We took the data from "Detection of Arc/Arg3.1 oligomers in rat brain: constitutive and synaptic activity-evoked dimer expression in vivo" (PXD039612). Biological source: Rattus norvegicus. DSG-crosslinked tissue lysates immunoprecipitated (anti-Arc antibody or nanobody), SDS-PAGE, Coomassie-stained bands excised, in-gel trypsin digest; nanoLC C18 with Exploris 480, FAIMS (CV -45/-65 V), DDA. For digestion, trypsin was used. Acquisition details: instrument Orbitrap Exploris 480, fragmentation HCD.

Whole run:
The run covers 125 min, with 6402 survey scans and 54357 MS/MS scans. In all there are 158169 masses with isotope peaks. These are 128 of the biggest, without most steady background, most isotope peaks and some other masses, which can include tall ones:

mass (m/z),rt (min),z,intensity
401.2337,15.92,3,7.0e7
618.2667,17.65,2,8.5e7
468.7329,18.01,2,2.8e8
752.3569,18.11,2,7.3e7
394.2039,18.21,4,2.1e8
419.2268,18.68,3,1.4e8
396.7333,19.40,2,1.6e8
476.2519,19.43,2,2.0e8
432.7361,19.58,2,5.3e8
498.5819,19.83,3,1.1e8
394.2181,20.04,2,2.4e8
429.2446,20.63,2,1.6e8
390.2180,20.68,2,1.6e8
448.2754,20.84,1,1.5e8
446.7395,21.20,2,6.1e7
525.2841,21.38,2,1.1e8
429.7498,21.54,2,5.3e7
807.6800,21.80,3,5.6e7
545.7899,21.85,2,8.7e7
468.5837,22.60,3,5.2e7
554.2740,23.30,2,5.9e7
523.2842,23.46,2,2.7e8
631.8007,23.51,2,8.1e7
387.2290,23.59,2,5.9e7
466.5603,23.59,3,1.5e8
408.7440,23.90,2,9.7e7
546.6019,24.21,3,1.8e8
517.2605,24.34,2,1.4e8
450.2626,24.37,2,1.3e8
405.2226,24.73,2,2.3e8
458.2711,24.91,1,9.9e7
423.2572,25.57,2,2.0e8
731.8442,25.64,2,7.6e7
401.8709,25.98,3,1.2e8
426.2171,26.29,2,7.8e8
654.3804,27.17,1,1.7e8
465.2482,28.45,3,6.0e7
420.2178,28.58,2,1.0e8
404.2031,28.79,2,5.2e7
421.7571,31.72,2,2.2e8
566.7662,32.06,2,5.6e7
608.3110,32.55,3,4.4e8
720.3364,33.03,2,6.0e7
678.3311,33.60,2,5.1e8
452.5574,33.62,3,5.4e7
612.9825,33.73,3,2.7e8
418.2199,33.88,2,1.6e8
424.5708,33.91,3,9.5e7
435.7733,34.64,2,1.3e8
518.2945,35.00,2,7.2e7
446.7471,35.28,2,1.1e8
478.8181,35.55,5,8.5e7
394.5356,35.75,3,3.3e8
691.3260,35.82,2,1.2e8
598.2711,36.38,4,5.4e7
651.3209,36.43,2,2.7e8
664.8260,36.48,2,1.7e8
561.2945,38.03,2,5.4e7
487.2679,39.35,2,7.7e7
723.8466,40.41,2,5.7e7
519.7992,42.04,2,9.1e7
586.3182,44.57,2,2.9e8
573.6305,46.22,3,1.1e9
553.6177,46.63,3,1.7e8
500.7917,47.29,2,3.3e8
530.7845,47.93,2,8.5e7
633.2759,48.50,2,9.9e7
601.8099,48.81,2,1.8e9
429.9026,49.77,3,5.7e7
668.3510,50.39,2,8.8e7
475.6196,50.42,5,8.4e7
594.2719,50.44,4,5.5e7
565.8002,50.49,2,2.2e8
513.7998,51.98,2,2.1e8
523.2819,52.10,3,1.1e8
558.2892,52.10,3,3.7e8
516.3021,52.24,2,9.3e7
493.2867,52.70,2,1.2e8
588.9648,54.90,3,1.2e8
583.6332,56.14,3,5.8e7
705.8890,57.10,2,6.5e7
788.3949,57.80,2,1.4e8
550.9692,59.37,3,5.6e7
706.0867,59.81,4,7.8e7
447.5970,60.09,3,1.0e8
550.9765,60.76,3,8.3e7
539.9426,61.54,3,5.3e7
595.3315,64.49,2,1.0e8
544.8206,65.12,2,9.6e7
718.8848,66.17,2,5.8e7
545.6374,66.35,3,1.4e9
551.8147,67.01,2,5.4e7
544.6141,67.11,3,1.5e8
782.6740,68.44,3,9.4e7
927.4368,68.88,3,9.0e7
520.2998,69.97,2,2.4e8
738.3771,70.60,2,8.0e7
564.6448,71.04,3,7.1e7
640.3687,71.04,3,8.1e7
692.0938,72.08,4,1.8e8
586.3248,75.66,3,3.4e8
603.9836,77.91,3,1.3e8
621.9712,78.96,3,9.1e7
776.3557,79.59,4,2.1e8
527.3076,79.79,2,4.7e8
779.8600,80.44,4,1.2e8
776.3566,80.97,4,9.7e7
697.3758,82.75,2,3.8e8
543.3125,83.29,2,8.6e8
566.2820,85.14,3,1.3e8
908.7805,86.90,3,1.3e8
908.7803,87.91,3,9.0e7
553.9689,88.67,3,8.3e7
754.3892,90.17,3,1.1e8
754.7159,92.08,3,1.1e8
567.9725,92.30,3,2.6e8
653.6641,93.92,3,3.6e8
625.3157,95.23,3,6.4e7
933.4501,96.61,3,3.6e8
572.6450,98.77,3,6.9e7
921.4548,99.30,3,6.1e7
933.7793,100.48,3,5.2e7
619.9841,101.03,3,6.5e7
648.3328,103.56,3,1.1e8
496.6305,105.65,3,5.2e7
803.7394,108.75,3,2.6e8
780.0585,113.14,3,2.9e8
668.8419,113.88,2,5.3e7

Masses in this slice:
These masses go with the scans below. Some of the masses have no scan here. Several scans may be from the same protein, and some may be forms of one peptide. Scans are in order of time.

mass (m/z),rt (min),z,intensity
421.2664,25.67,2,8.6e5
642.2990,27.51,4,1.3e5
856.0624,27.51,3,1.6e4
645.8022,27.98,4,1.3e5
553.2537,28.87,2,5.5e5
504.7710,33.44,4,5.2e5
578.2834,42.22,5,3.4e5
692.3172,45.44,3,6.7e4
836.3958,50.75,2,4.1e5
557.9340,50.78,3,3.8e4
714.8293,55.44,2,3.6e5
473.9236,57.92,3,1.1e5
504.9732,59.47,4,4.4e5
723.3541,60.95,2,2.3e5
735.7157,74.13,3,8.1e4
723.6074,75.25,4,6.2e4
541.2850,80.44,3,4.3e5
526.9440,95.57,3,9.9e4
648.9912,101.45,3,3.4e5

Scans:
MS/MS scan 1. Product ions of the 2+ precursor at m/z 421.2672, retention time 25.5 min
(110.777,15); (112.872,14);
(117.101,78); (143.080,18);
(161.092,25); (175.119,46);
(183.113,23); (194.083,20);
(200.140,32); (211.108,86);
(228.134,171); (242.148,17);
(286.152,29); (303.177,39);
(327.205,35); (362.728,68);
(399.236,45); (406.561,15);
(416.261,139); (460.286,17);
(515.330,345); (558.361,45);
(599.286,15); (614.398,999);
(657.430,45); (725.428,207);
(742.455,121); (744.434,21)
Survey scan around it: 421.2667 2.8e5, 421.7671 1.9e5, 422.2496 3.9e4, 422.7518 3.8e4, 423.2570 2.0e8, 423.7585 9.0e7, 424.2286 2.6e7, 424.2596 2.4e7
Explained peaks: 175.119 -> y1 +R | 303.177 -> y2 +Q | 416.261 -> y3 +L | 515.330 -> y4 +V | 614.398 -> y5 +V | 742.455 -> y6 +Q | 228.134 -> b2 +VQ | 327.205 -> b3 +V | 286.152 -> y2-NH3 | 399.236 -> y3-NH3 | 725.428 -> y6-NH3 | 211.108 -> b2-NH3 | 200.140 -> a2 | 242.148 -> LQ internal
Candidate sequences:
#1 VQVVLQR: firm
Source protein: Capping protein regulator and myosin 1 linker 2 (Carmil2, A0A8I6AF10)

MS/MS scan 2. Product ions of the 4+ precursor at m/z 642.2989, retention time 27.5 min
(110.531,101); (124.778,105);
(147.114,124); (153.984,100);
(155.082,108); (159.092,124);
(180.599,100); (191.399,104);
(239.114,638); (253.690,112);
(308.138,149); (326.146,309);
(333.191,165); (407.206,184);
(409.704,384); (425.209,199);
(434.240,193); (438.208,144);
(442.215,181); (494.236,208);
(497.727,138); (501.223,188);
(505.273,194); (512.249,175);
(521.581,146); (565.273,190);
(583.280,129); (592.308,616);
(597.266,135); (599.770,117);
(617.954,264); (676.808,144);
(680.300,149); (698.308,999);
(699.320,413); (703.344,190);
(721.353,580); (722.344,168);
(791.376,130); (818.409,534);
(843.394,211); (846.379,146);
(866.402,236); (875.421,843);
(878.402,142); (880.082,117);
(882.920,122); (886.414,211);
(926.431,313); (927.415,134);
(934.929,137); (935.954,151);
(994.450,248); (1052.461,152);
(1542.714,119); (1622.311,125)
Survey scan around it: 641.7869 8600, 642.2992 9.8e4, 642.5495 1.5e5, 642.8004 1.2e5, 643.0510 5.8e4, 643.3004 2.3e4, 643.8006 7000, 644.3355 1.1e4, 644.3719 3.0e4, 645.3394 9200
Explained peaks: 147.114 -> y1 +K | 333.191 -> y2 +W | 434.240 -> y3 +T | 505.273 -> y4 +A | 592.308 -> y5 +S | 721.353 -> y6 +E | 818.409 -> y7 +P | 409.704 -> y7++ | 875.421 -> y8 +G | 886.414 -> y17++ | 934.929 -> y18++ +P | 239.114 -> b2 +TH | 326.146 -> b3 +S | 425.209 -> b4 +V | 512.249 -> b5 +S | 583.280 -> b6 +A | 698.308 -> b7 +D | 599.770 -> b11++ | 676.808 -> b13++ +PG | 846.379 -> b17++ | 703.344 -> y6-H2O | 926.431 -> y18-NH3++ | 308.138 -> b3-H2O | 407.206 -> b4-H2O | 494.236 -> b5-H2O | 565.273 -> b6-H2O | 680.300 -> b7-H2O | 155.082 -> PG internal | 501.223 -> PSC[Carbamidomethyl]R internal | 159.092 -> immonium W
Candidate sequences:
#1 THSVSADPSC[Carbamidomethyl]RPGPGGQGPESATWK: firm
Source protein: Capping protein regulator and myosin 1 linker 2 (Carmil2, A0A8I6AF10)

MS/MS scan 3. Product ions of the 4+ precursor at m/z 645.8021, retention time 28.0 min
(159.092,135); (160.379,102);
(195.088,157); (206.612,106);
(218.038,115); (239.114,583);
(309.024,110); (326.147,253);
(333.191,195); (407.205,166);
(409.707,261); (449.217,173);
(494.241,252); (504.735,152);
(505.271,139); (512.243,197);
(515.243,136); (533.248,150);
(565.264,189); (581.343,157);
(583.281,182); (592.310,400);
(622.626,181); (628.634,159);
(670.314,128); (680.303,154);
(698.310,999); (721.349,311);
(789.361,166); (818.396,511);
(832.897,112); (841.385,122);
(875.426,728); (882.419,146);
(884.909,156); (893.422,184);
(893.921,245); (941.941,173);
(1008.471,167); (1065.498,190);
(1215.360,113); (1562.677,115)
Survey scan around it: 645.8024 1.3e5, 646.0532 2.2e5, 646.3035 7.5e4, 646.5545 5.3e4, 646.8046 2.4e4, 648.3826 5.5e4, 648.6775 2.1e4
Against scan 2, this peptide measures about 14.01 Da heavier. Shared peaks include that scan's b7, y2, y4, y5, y6, y7, y7++ and y8. Moved by the same mass, divided by the ion's charge: that scan's y17++ to 893.422, y18++ to 941.941.
Explained peaks: 333.191 -> y2 +WK | 505.271 -> y4 +AT | 592.310 -> y5 +S | 721.349 -> y6 +E | 818.396 -> y7 +P | 409.707 -> y7++ | 875.426 -> y8 +G | 893.422 -> y17++ | 941.941 -> y18++ +P | 239.114 -> b2 +TH | 326.147 -> b3 +S | 512.243 -> b5 +VS | 583.281 -> b6 +A | 698.310 -> b7 +D | 789.361 -> b16++ | 841.385 -> y16-NH3++ | 884.909 -> y17-NH3++ | 407.205 -> b4-H2O | 494.241 -> b5-H2O | 565.264 -> b6-H2O | 680.303 -> b7-H2O | 670.314 -> a7 | 515.243 -> PSC[Carbamidomethyl]R[Methyl] internal | 159.092 -> immonium W | 893.921 -> y17++ isotope
Candidate sequences:
#1 THSVSADPSC[Carbamidomethyl]R[Methyl]PGPGGQGPESATWK: fair
Source protein: Capping protein regulator and myosin 1 linker 2 (Carmil2, A0A8I6AF10), if the peptide is right

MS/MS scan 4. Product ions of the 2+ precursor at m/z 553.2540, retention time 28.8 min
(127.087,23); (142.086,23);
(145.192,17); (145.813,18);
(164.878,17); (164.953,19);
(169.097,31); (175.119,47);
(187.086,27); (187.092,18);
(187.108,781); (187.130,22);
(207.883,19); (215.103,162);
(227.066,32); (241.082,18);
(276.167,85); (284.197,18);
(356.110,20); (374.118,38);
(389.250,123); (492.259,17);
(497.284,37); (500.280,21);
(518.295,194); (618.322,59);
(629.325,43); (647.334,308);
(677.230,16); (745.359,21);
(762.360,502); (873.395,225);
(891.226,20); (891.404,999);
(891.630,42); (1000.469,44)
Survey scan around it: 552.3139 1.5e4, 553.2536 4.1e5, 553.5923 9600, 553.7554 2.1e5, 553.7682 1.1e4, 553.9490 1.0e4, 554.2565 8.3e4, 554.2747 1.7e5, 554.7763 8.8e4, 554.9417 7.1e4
Explained peaks: 175.119 -> y1 +R | 276.167 -> y2 +T | 389.250 -> y3 +L | 518.295 -> y4 +E | 647.334 -> y5 +E | 762.360 -> y6 +D | 891.404 -> y7 +E | 215.103 -> b2 +DV | 500.280 -> y4-H2O | 629.325 -> y5-H2O | 873.395 -> y7-H2O | 187.108 -> a2 | 356.110 -> EDE-H2O internal | 374.118 -> EDE internal
Candidate sequences:
#1 DVEDEELTR: firm
Source protein: RNA-binding protein 45 (Rbm45, Q8CFD1)

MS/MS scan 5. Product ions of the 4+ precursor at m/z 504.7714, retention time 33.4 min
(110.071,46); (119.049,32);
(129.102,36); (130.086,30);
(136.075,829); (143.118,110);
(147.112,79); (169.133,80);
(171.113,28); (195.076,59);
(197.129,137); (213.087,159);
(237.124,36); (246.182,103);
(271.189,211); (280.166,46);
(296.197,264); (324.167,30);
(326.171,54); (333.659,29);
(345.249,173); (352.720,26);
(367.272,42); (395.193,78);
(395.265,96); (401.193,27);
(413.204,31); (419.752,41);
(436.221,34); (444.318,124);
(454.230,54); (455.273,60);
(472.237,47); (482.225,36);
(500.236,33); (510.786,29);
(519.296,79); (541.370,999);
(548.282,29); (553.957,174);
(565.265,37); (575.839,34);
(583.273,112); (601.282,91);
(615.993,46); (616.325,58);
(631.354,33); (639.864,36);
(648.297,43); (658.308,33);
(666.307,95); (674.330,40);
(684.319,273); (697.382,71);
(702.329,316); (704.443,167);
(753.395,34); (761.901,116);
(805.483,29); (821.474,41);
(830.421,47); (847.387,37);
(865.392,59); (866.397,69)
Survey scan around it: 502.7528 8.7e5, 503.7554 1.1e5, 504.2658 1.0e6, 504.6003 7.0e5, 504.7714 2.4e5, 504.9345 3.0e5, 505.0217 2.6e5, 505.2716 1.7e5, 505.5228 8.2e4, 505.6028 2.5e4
Explained peaks: 419.752 -> y7++ | 280.166 -> y7+++ | 455.273 -> y8++ +A | 519.296 -> y9++ +Q | 575.839 -> y10++ +L | 639.864 -> y11++ +Q | 697.382 -> y12++ +D | 761.901 -> y13++ +E | 830.421 -> y14++ +H | 553.957 -> y14+++ | 615.993 -> y16+++ +SV | 171.113 -> b2 +AV | 866.397 -> b8 | 821.474 -> y7-NH3 | 510.786 -> y9-NH3++ | 631.354 -> y11-NH3++ | 753.395 -> y13-NH3++ | 143.118 -> a2 | 110.071 -> immonium H | 616.325 -> y16+++ isotope
Candidate sequences:
#1 AVSVHEDQLQAPAERPLR: firm
Source protein: Capping protein regulator and myosin 1 linker 2 (Carmil2, A0A8I6AF10)

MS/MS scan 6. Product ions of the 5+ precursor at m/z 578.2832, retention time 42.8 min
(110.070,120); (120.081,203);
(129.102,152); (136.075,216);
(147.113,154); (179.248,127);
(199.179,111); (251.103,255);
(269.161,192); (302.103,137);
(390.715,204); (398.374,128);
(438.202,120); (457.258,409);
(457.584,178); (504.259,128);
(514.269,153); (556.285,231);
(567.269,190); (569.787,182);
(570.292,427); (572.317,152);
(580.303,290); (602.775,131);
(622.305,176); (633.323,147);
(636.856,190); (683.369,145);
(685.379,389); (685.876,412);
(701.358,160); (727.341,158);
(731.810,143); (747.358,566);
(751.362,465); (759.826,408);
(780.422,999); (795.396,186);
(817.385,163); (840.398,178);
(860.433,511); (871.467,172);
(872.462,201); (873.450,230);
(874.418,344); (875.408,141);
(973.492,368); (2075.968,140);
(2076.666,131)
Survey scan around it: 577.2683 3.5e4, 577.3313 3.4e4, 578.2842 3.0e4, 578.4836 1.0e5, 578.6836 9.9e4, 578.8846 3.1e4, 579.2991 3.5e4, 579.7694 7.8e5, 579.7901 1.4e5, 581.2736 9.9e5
Explained peaks: 147.113 -> y1 +K | 683.369 -> y6 | 780.422 -> y7 +P | 390.715 -> y7++ | 580.303 -> y10++ +LEH | 636.856 -> y11++ +I | 685.379 -> y12++ +P | 457.258 -> y12+++ | 129.102 -> b2++ +KK | 874.418 -> b7 | 973.492 -> b8 +V | 759.826 -> b13++ | 438.202 -> PPEN internal | 110.070 -> immonium H | 685.876 -> y12++ isotope
Candidate sequences:
#1 KKTEEEEVEGEDDPILEHPPENPVK: good
Source protein: Protein IMPACT (Impact, Q5GFD9)

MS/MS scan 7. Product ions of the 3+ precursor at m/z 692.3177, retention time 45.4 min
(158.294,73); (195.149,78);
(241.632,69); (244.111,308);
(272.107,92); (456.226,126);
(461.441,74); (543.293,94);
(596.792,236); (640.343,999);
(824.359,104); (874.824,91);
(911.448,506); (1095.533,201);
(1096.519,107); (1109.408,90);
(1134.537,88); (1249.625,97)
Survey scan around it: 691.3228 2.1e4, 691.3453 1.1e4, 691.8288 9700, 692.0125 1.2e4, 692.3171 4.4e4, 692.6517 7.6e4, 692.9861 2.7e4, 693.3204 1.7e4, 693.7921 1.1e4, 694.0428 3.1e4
Explained peaks: 543.293 -> y5 | 640.343 -> y6 +P | 911.448 -> y8 +PC[Propionamide] | 456.226 -> y8++ | 1095.533 -> y10 +PS | 596.792 -> y11++ +P | 244.111 -> b2 +GW | 272.107 -> PC[Propionamide] internal
Candidate sequences:
#1 GWGQQDGPGPPSPC[Propionamide]PSPSPR: tentative
Source protein: Capping protein regulator and myosin 1 linker 2 (Carmil2, A0A8I6AF10), if the peptide is right

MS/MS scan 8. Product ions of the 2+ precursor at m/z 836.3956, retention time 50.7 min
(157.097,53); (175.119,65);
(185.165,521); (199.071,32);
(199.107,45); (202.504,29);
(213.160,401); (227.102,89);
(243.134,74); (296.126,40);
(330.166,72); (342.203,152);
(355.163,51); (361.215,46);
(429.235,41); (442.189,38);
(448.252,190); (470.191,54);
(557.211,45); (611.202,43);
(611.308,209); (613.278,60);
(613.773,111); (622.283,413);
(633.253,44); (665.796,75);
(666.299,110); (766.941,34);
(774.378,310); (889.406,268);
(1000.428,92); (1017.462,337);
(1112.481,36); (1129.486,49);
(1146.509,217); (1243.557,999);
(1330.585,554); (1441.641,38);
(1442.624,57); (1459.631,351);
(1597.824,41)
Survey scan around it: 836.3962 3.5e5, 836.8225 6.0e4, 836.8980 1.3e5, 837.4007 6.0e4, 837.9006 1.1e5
Explained peaks: 175.119 -> y1 +R | 361.215 -> y3 +SV | 448.252 -> y4 +S | 611.308 -> y5 +Y | 774.378 -> y6 +Y | 889.406 -> y7 +D | 1017.462 -> y8 +Q | 1146.509 -> y9 +E | 1243.557 -> y10 +P | 622.283 -> y10++ | 1330.585 -> y11 +S | 665.796 -> y11++ | 1459.631 -> y12 +E | 213.160 -> b2 +VL | 342.203 -> b3 +E | 429.235 -> b4 +S | 1000.428 -> y8-NH3 | 1129.486 -> y9-NH3 | 613.278 -> y10-H2O++ | 613.773 -> y10-NH3++ | 185.165 -> a2 | 199.107 -> PE-CO internal | 227.102 -> PE internal | 243.134 -> LE internal | 330.166 -> LES internal | 355.163 -> PEQ internal | 442.189 -> SPEQ internal | 470.191 -> PEQD internal | 633.253 -> PEQDY internal | 666.299 -> y11++ isotope
Candidate sequences:
#1 VLESPEQDYYSSVR: firm
Source protein: RNA-binding protein 45 (Rbm45, Q8CFD1)

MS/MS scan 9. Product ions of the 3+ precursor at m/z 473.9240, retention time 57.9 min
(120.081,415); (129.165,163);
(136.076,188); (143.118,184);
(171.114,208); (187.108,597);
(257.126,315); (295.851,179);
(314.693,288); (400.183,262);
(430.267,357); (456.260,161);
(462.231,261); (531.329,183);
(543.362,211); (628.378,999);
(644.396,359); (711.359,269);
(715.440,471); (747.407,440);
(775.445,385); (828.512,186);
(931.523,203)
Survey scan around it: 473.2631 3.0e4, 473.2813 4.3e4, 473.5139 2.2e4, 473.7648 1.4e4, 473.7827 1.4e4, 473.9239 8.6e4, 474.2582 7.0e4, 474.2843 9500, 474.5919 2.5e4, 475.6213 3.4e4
Explained peaks: nothing assigned
Candidate sequences: unidentified

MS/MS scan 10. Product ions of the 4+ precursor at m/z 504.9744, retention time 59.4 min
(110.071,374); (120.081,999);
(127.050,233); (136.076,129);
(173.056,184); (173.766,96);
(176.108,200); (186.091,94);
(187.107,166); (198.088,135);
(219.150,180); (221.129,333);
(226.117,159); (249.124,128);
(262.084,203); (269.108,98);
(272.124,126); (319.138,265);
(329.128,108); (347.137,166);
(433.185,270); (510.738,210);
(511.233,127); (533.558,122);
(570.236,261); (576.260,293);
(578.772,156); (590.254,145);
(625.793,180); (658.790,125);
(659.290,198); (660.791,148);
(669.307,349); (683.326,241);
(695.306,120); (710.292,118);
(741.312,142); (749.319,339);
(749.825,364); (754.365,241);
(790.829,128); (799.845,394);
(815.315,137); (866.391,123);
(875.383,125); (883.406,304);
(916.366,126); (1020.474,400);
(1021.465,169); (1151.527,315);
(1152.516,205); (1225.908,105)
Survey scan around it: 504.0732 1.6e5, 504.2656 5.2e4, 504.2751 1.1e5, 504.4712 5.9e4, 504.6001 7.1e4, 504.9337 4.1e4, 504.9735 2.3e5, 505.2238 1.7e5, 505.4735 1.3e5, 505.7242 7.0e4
Explained peaks: 319.138 -> y2 +HY | 433.185 -> y3 +N | 570.236 -> y4 +H | 683.326 -> y5 +L | 754.365 -> y6 +A | 883.406 -> y7 +E | 1020.474 -> y8 +H | 510.738 -> y8++ | 1151.527 -> y9 +M | 576.260 -> y9++ | 625.793 -> y10++ +V | 669.307 -> y11++ +S | 749.319 -> y12++ +C[Carbamidomethyl] | 799.845 -> y13++ +T | 533.558 -> y13+++ | 173.056 -> b2 +GD | 272.124 -> b3 +V | 866.391 -> y7-NH3 | 660.791 -> y11-NH3++ | 790.829 -> y13-H2O++ | 187.107 -> SV internal | 221.129 -> FT-CO internal | 249.124 -> FT internal | 262.084 -> TC[Carbamidomethyl] internal | 269.108 -> MH internal | 329.128 -> C[Carbamidomethyl]SV-H2O internal | 347.137 -> C[Carbamidomethyl]SV internal | 110.071 -> immonium H | 120.081 -> immonium F | 136.076 -> immonium Y | 749.825 -> y12++ isotope
Candidate sequences:
#1 GDVFTC[Carbamidomethyl]SVMHEALHNHY: firm

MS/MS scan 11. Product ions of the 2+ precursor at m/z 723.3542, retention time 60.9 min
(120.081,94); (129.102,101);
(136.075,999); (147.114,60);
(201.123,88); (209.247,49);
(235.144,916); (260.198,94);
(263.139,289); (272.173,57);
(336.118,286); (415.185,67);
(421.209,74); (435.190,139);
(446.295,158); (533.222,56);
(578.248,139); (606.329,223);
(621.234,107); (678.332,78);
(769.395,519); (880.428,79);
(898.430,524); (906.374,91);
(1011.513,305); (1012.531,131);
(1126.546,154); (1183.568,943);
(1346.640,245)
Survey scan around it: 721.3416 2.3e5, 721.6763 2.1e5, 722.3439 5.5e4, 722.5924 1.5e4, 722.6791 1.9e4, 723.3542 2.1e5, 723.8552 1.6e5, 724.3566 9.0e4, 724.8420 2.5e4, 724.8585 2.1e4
Explained peaks: 147.114 -> y1 +K | 260.198 -> y2 +I | 446.295 -> y4 +SV | 606.329 -> y5 +C[Carbamidomethyl] | 769.395 -> y6 +Y | 898.430 -> y7 +E | 1011.513 -> y8 +I | 1126.546 -> y9 +D | 1183.568 -> y10 +G | 1346.640 -> y11 +Y | 263.139 -> b2 +VY | 435.190 -> b4 +GD | 129.102 -> y1-H2O | 880.428 -> y7-H2O | 235.144 -> a2 | 336.118 -> YGD internal | 415.185 -> GDIE internal | 136.075 -> immonium Y
Candidate sequences:
#1 VYGDIEYC[Carbamidomethyl]SVIK: firm
Source protein: RNA-binding protein 45 (Rbm45, Q8CFD1)

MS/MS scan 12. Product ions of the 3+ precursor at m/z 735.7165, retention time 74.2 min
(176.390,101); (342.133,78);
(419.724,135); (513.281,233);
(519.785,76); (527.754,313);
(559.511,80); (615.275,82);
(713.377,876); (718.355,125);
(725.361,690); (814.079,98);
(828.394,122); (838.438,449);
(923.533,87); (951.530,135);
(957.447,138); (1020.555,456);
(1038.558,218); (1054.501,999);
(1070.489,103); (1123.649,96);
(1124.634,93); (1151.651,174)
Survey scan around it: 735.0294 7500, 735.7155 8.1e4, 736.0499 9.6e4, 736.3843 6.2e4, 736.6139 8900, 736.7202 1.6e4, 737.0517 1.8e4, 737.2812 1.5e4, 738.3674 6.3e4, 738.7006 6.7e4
Explained peaks: 713.377 -> y6 | 828.394 -> y7 +D | 957.447 -> y8 +E | 1054.501 -> y9 +P | 527.754 -> y9++ | 513.281 -> b5 | 725.361 -> b7 +PD | 838.438 -> b8 +I | 419.724 -> b8++ | 951.530 -> b9 +L | 1038.558 -> b10 +S | 519.785 -> b10++ | 1151.651 -> b11 +L | 1020.555 -> b10-H2O | 923.533 -> a9 | 1123.649 -> a11 | 342.133 -> PED internal
Candidate sequences:
#1 RTSPAPDILSLPEDPC[Carbamidomethyl]LGPR[Methyl]: speculative
Source protein: Capping protein regulator and myosin 1 linker 2 (Carmil2, A0A8I6AF10), if the peptide is right

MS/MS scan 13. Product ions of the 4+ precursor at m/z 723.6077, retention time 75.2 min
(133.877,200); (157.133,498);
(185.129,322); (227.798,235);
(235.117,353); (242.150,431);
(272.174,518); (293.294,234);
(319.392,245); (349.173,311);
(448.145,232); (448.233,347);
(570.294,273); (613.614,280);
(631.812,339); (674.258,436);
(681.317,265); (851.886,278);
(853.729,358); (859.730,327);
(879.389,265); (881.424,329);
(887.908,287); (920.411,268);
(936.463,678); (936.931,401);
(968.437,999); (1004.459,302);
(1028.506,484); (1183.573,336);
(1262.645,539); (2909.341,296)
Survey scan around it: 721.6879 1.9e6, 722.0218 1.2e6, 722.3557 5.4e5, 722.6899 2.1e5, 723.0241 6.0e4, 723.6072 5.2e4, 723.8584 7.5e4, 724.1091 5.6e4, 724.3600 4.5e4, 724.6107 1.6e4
Explained peaks: 349.173 -> y3 +SDK | 448.233 -> y4 +V | 881.424 -> y8 | 1028.506 -> y9 +F | 631.812 -> y11++ +PH | 613.614 -> y15+++ | 968.437 -> y16++ +P | 185.129 -> b2 +AL | 157.133 -> a2 | 674.258 -> PHM[Oxidation]YE internal
Candidate sequences:
#1 ALLQTASSLAPHM[Oxidation]YEPHFNFATVSDK: good
Source protein: Tetratricopeptide repeat domain 8 (Ttc8, A0A8I5ZJC8)

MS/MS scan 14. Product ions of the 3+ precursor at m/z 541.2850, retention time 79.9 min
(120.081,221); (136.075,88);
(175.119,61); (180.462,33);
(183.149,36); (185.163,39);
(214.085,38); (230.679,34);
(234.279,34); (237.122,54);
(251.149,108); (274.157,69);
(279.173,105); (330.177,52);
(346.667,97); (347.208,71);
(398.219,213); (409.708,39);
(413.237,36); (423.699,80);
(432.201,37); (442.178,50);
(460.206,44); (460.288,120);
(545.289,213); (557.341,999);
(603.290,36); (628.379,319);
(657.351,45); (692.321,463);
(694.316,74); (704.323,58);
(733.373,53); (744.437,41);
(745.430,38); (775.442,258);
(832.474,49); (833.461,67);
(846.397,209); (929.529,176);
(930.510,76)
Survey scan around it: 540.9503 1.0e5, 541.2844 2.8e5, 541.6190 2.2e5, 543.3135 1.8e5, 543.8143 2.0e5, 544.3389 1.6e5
Explained peaks: nothing assigned
Candidate sequences: none found
A peptide near this m/z would explain some peaks: LHFFM[Oxidation]PGFAPLTAR (3+, m/z 540.95): 175.119 -> y1 | 251.149 -> b2 | 398.219 -> b3 | 460.288 -> y4 | 545.289 -> b4 | 557.341 -> y5 | 628.379 -> y6 | 692.321 -> b5 | 775.442 -> y7 | 846.397 -> b7

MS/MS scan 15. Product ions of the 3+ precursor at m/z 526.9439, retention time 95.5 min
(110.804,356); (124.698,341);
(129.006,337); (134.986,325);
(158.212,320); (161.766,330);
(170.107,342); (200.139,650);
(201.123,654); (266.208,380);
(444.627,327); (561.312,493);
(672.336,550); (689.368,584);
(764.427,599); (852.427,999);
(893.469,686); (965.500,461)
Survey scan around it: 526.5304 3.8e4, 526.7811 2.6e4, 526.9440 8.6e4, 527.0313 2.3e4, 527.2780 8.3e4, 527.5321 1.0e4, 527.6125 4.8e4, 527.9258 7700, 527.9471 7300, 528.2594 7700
Explained peaks: 561.312 -> y4 | 689.368 -> y5 +Q | 852.427 -> y6 +Y | 965.500 -> y7 +L | 672.336 -> y5-NH3 | 200.139 -> a2 | 201.123 -> SI internal
Candidate sequences:
#1 NIGESILYQWVEK: good
Source protein: Protein IMPACT (Impact, Q5GFD9)

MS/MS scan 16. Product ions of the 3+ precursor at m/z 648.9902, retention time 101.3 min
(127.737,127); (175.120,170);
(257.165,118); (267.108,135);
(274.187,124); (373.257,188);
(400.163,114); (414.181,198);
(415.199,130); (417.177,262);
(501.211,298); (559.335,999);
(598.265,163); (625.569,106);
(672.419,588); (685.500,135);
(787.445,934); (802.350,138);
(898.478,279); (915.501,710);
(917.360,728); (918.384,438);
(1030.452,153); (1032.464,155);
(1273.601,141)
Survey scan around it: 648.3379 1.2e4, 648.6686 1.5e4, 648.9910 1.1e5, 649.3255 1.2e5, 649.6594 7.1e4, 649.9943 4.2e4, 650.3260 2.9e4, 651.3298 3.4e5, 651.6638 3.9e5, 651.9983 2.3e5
Explained peaks: 175.120 -> y1 +R | 274.187 -> y2 +V | 373.257 -> y3 +V | 559.335 -> y4 +W | 672.419 -> y5 +I | 787.445 -> y6 +D | 915.501 -> y7 +Q | 267.108 -> b2 +EH | 414.181 -> b3 +F | 501.211 -> b4 +S | 598.265 -> b5 +P | 802.350 -> b7 +FG | 1030.452 -> b9 +DI | 257.165 -> y2-NH3 | 898.478 -> y7-NH3 | 415.199 -> DIW internal | 417.177 -> PFGD internal
Candidate sequences:
#1 EHFSPFGDIQDIWVVR: firm
Source protein: RNA-binding protein 45 (Rbm45, Q8CFD1)

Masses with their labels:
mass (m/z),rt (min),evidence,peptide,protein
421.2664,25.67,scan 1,VQVVLQR,Carmil2
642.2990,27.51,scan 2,THSVSADPSC[Carbamidomethyl]RPGPGGQGPESATWK,Carmil2
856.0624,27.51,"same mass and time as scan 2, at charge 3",THSVSADPSC[Carbamidomethyl]RPGPGGQGPESATWK,Carmil2
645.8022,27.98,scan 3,THSVSADPSC[Carbamidomethyl]R[Methyl]PGPGGQGPESATWK (uncertain),"Carmil2, if the peptide is right"
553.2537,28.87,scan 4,DVEDEELTR,Rbm45
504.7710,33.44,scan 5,AVSVHEDQLQAPAERPLR,Carmil2
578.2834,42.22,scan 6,KKTEEEEVEGEDDPILEHPPENPVK,Impact
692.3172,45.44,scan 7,GWGQQDGPGPPSPC[Propionamide]PSPSPR (only a guess),"Carmil2, if the peptide is right"
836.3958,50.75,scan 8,VLESPEQDYYSSVR,Rbm45
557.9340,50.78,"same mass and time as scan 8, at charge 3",VLESPEQDYYSSVR,Rbm45
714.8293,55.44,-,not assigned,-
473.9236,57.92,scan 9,not assigned,-
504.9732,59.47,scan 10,GDVFTC[Carbamidomethyl]SVMHEALHNHY,-
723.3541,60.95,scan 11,VYGDIEYC[Carbamidomethyl]SVIK,Rbm45
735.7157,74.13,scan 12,RTSPAPDILSLPEDPC[Carbamidomethyl]LGPR[Methyl] (only a guess),"Carmil2, if the peptide is right"
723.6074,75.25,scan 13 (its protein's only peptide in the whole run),ALLQTASSLAPHM[Oxidation]YEPHFNFATVSDK,Ttc8 (rests on one peptide)
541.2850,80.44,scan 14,not assigned,-
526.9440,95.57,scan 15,NIGESILYQWVEK,Impact
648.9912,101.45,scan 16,EHFSPFGDIQDIWVVR,Rbm45

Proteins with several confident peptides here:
- Scans 1, 2 and 5: 3 peptides of Capping protein regulator and myosin 1 linker 2 (Carmil2, A0A8I6AF10). These scans cover residues 1173-1179, 1226-1250 and 1320-1337 of its 1395 residues. Scans 3, 7 and 12 may belong here too.
- Scans 4, 8, 11 and 16: 4 peptides of RNA-binding protein 45 (Rbm45, Q8CFD1). These scans cover residues 43-58, 114-122, 142-153 and 196-209 of its 476 residues.
- Scans 6 and 15: 2 peptides of Protein IMPACT (Impact, Q5GFD9). These scans cover residues 96-108 and 128-152 of its 317 residues.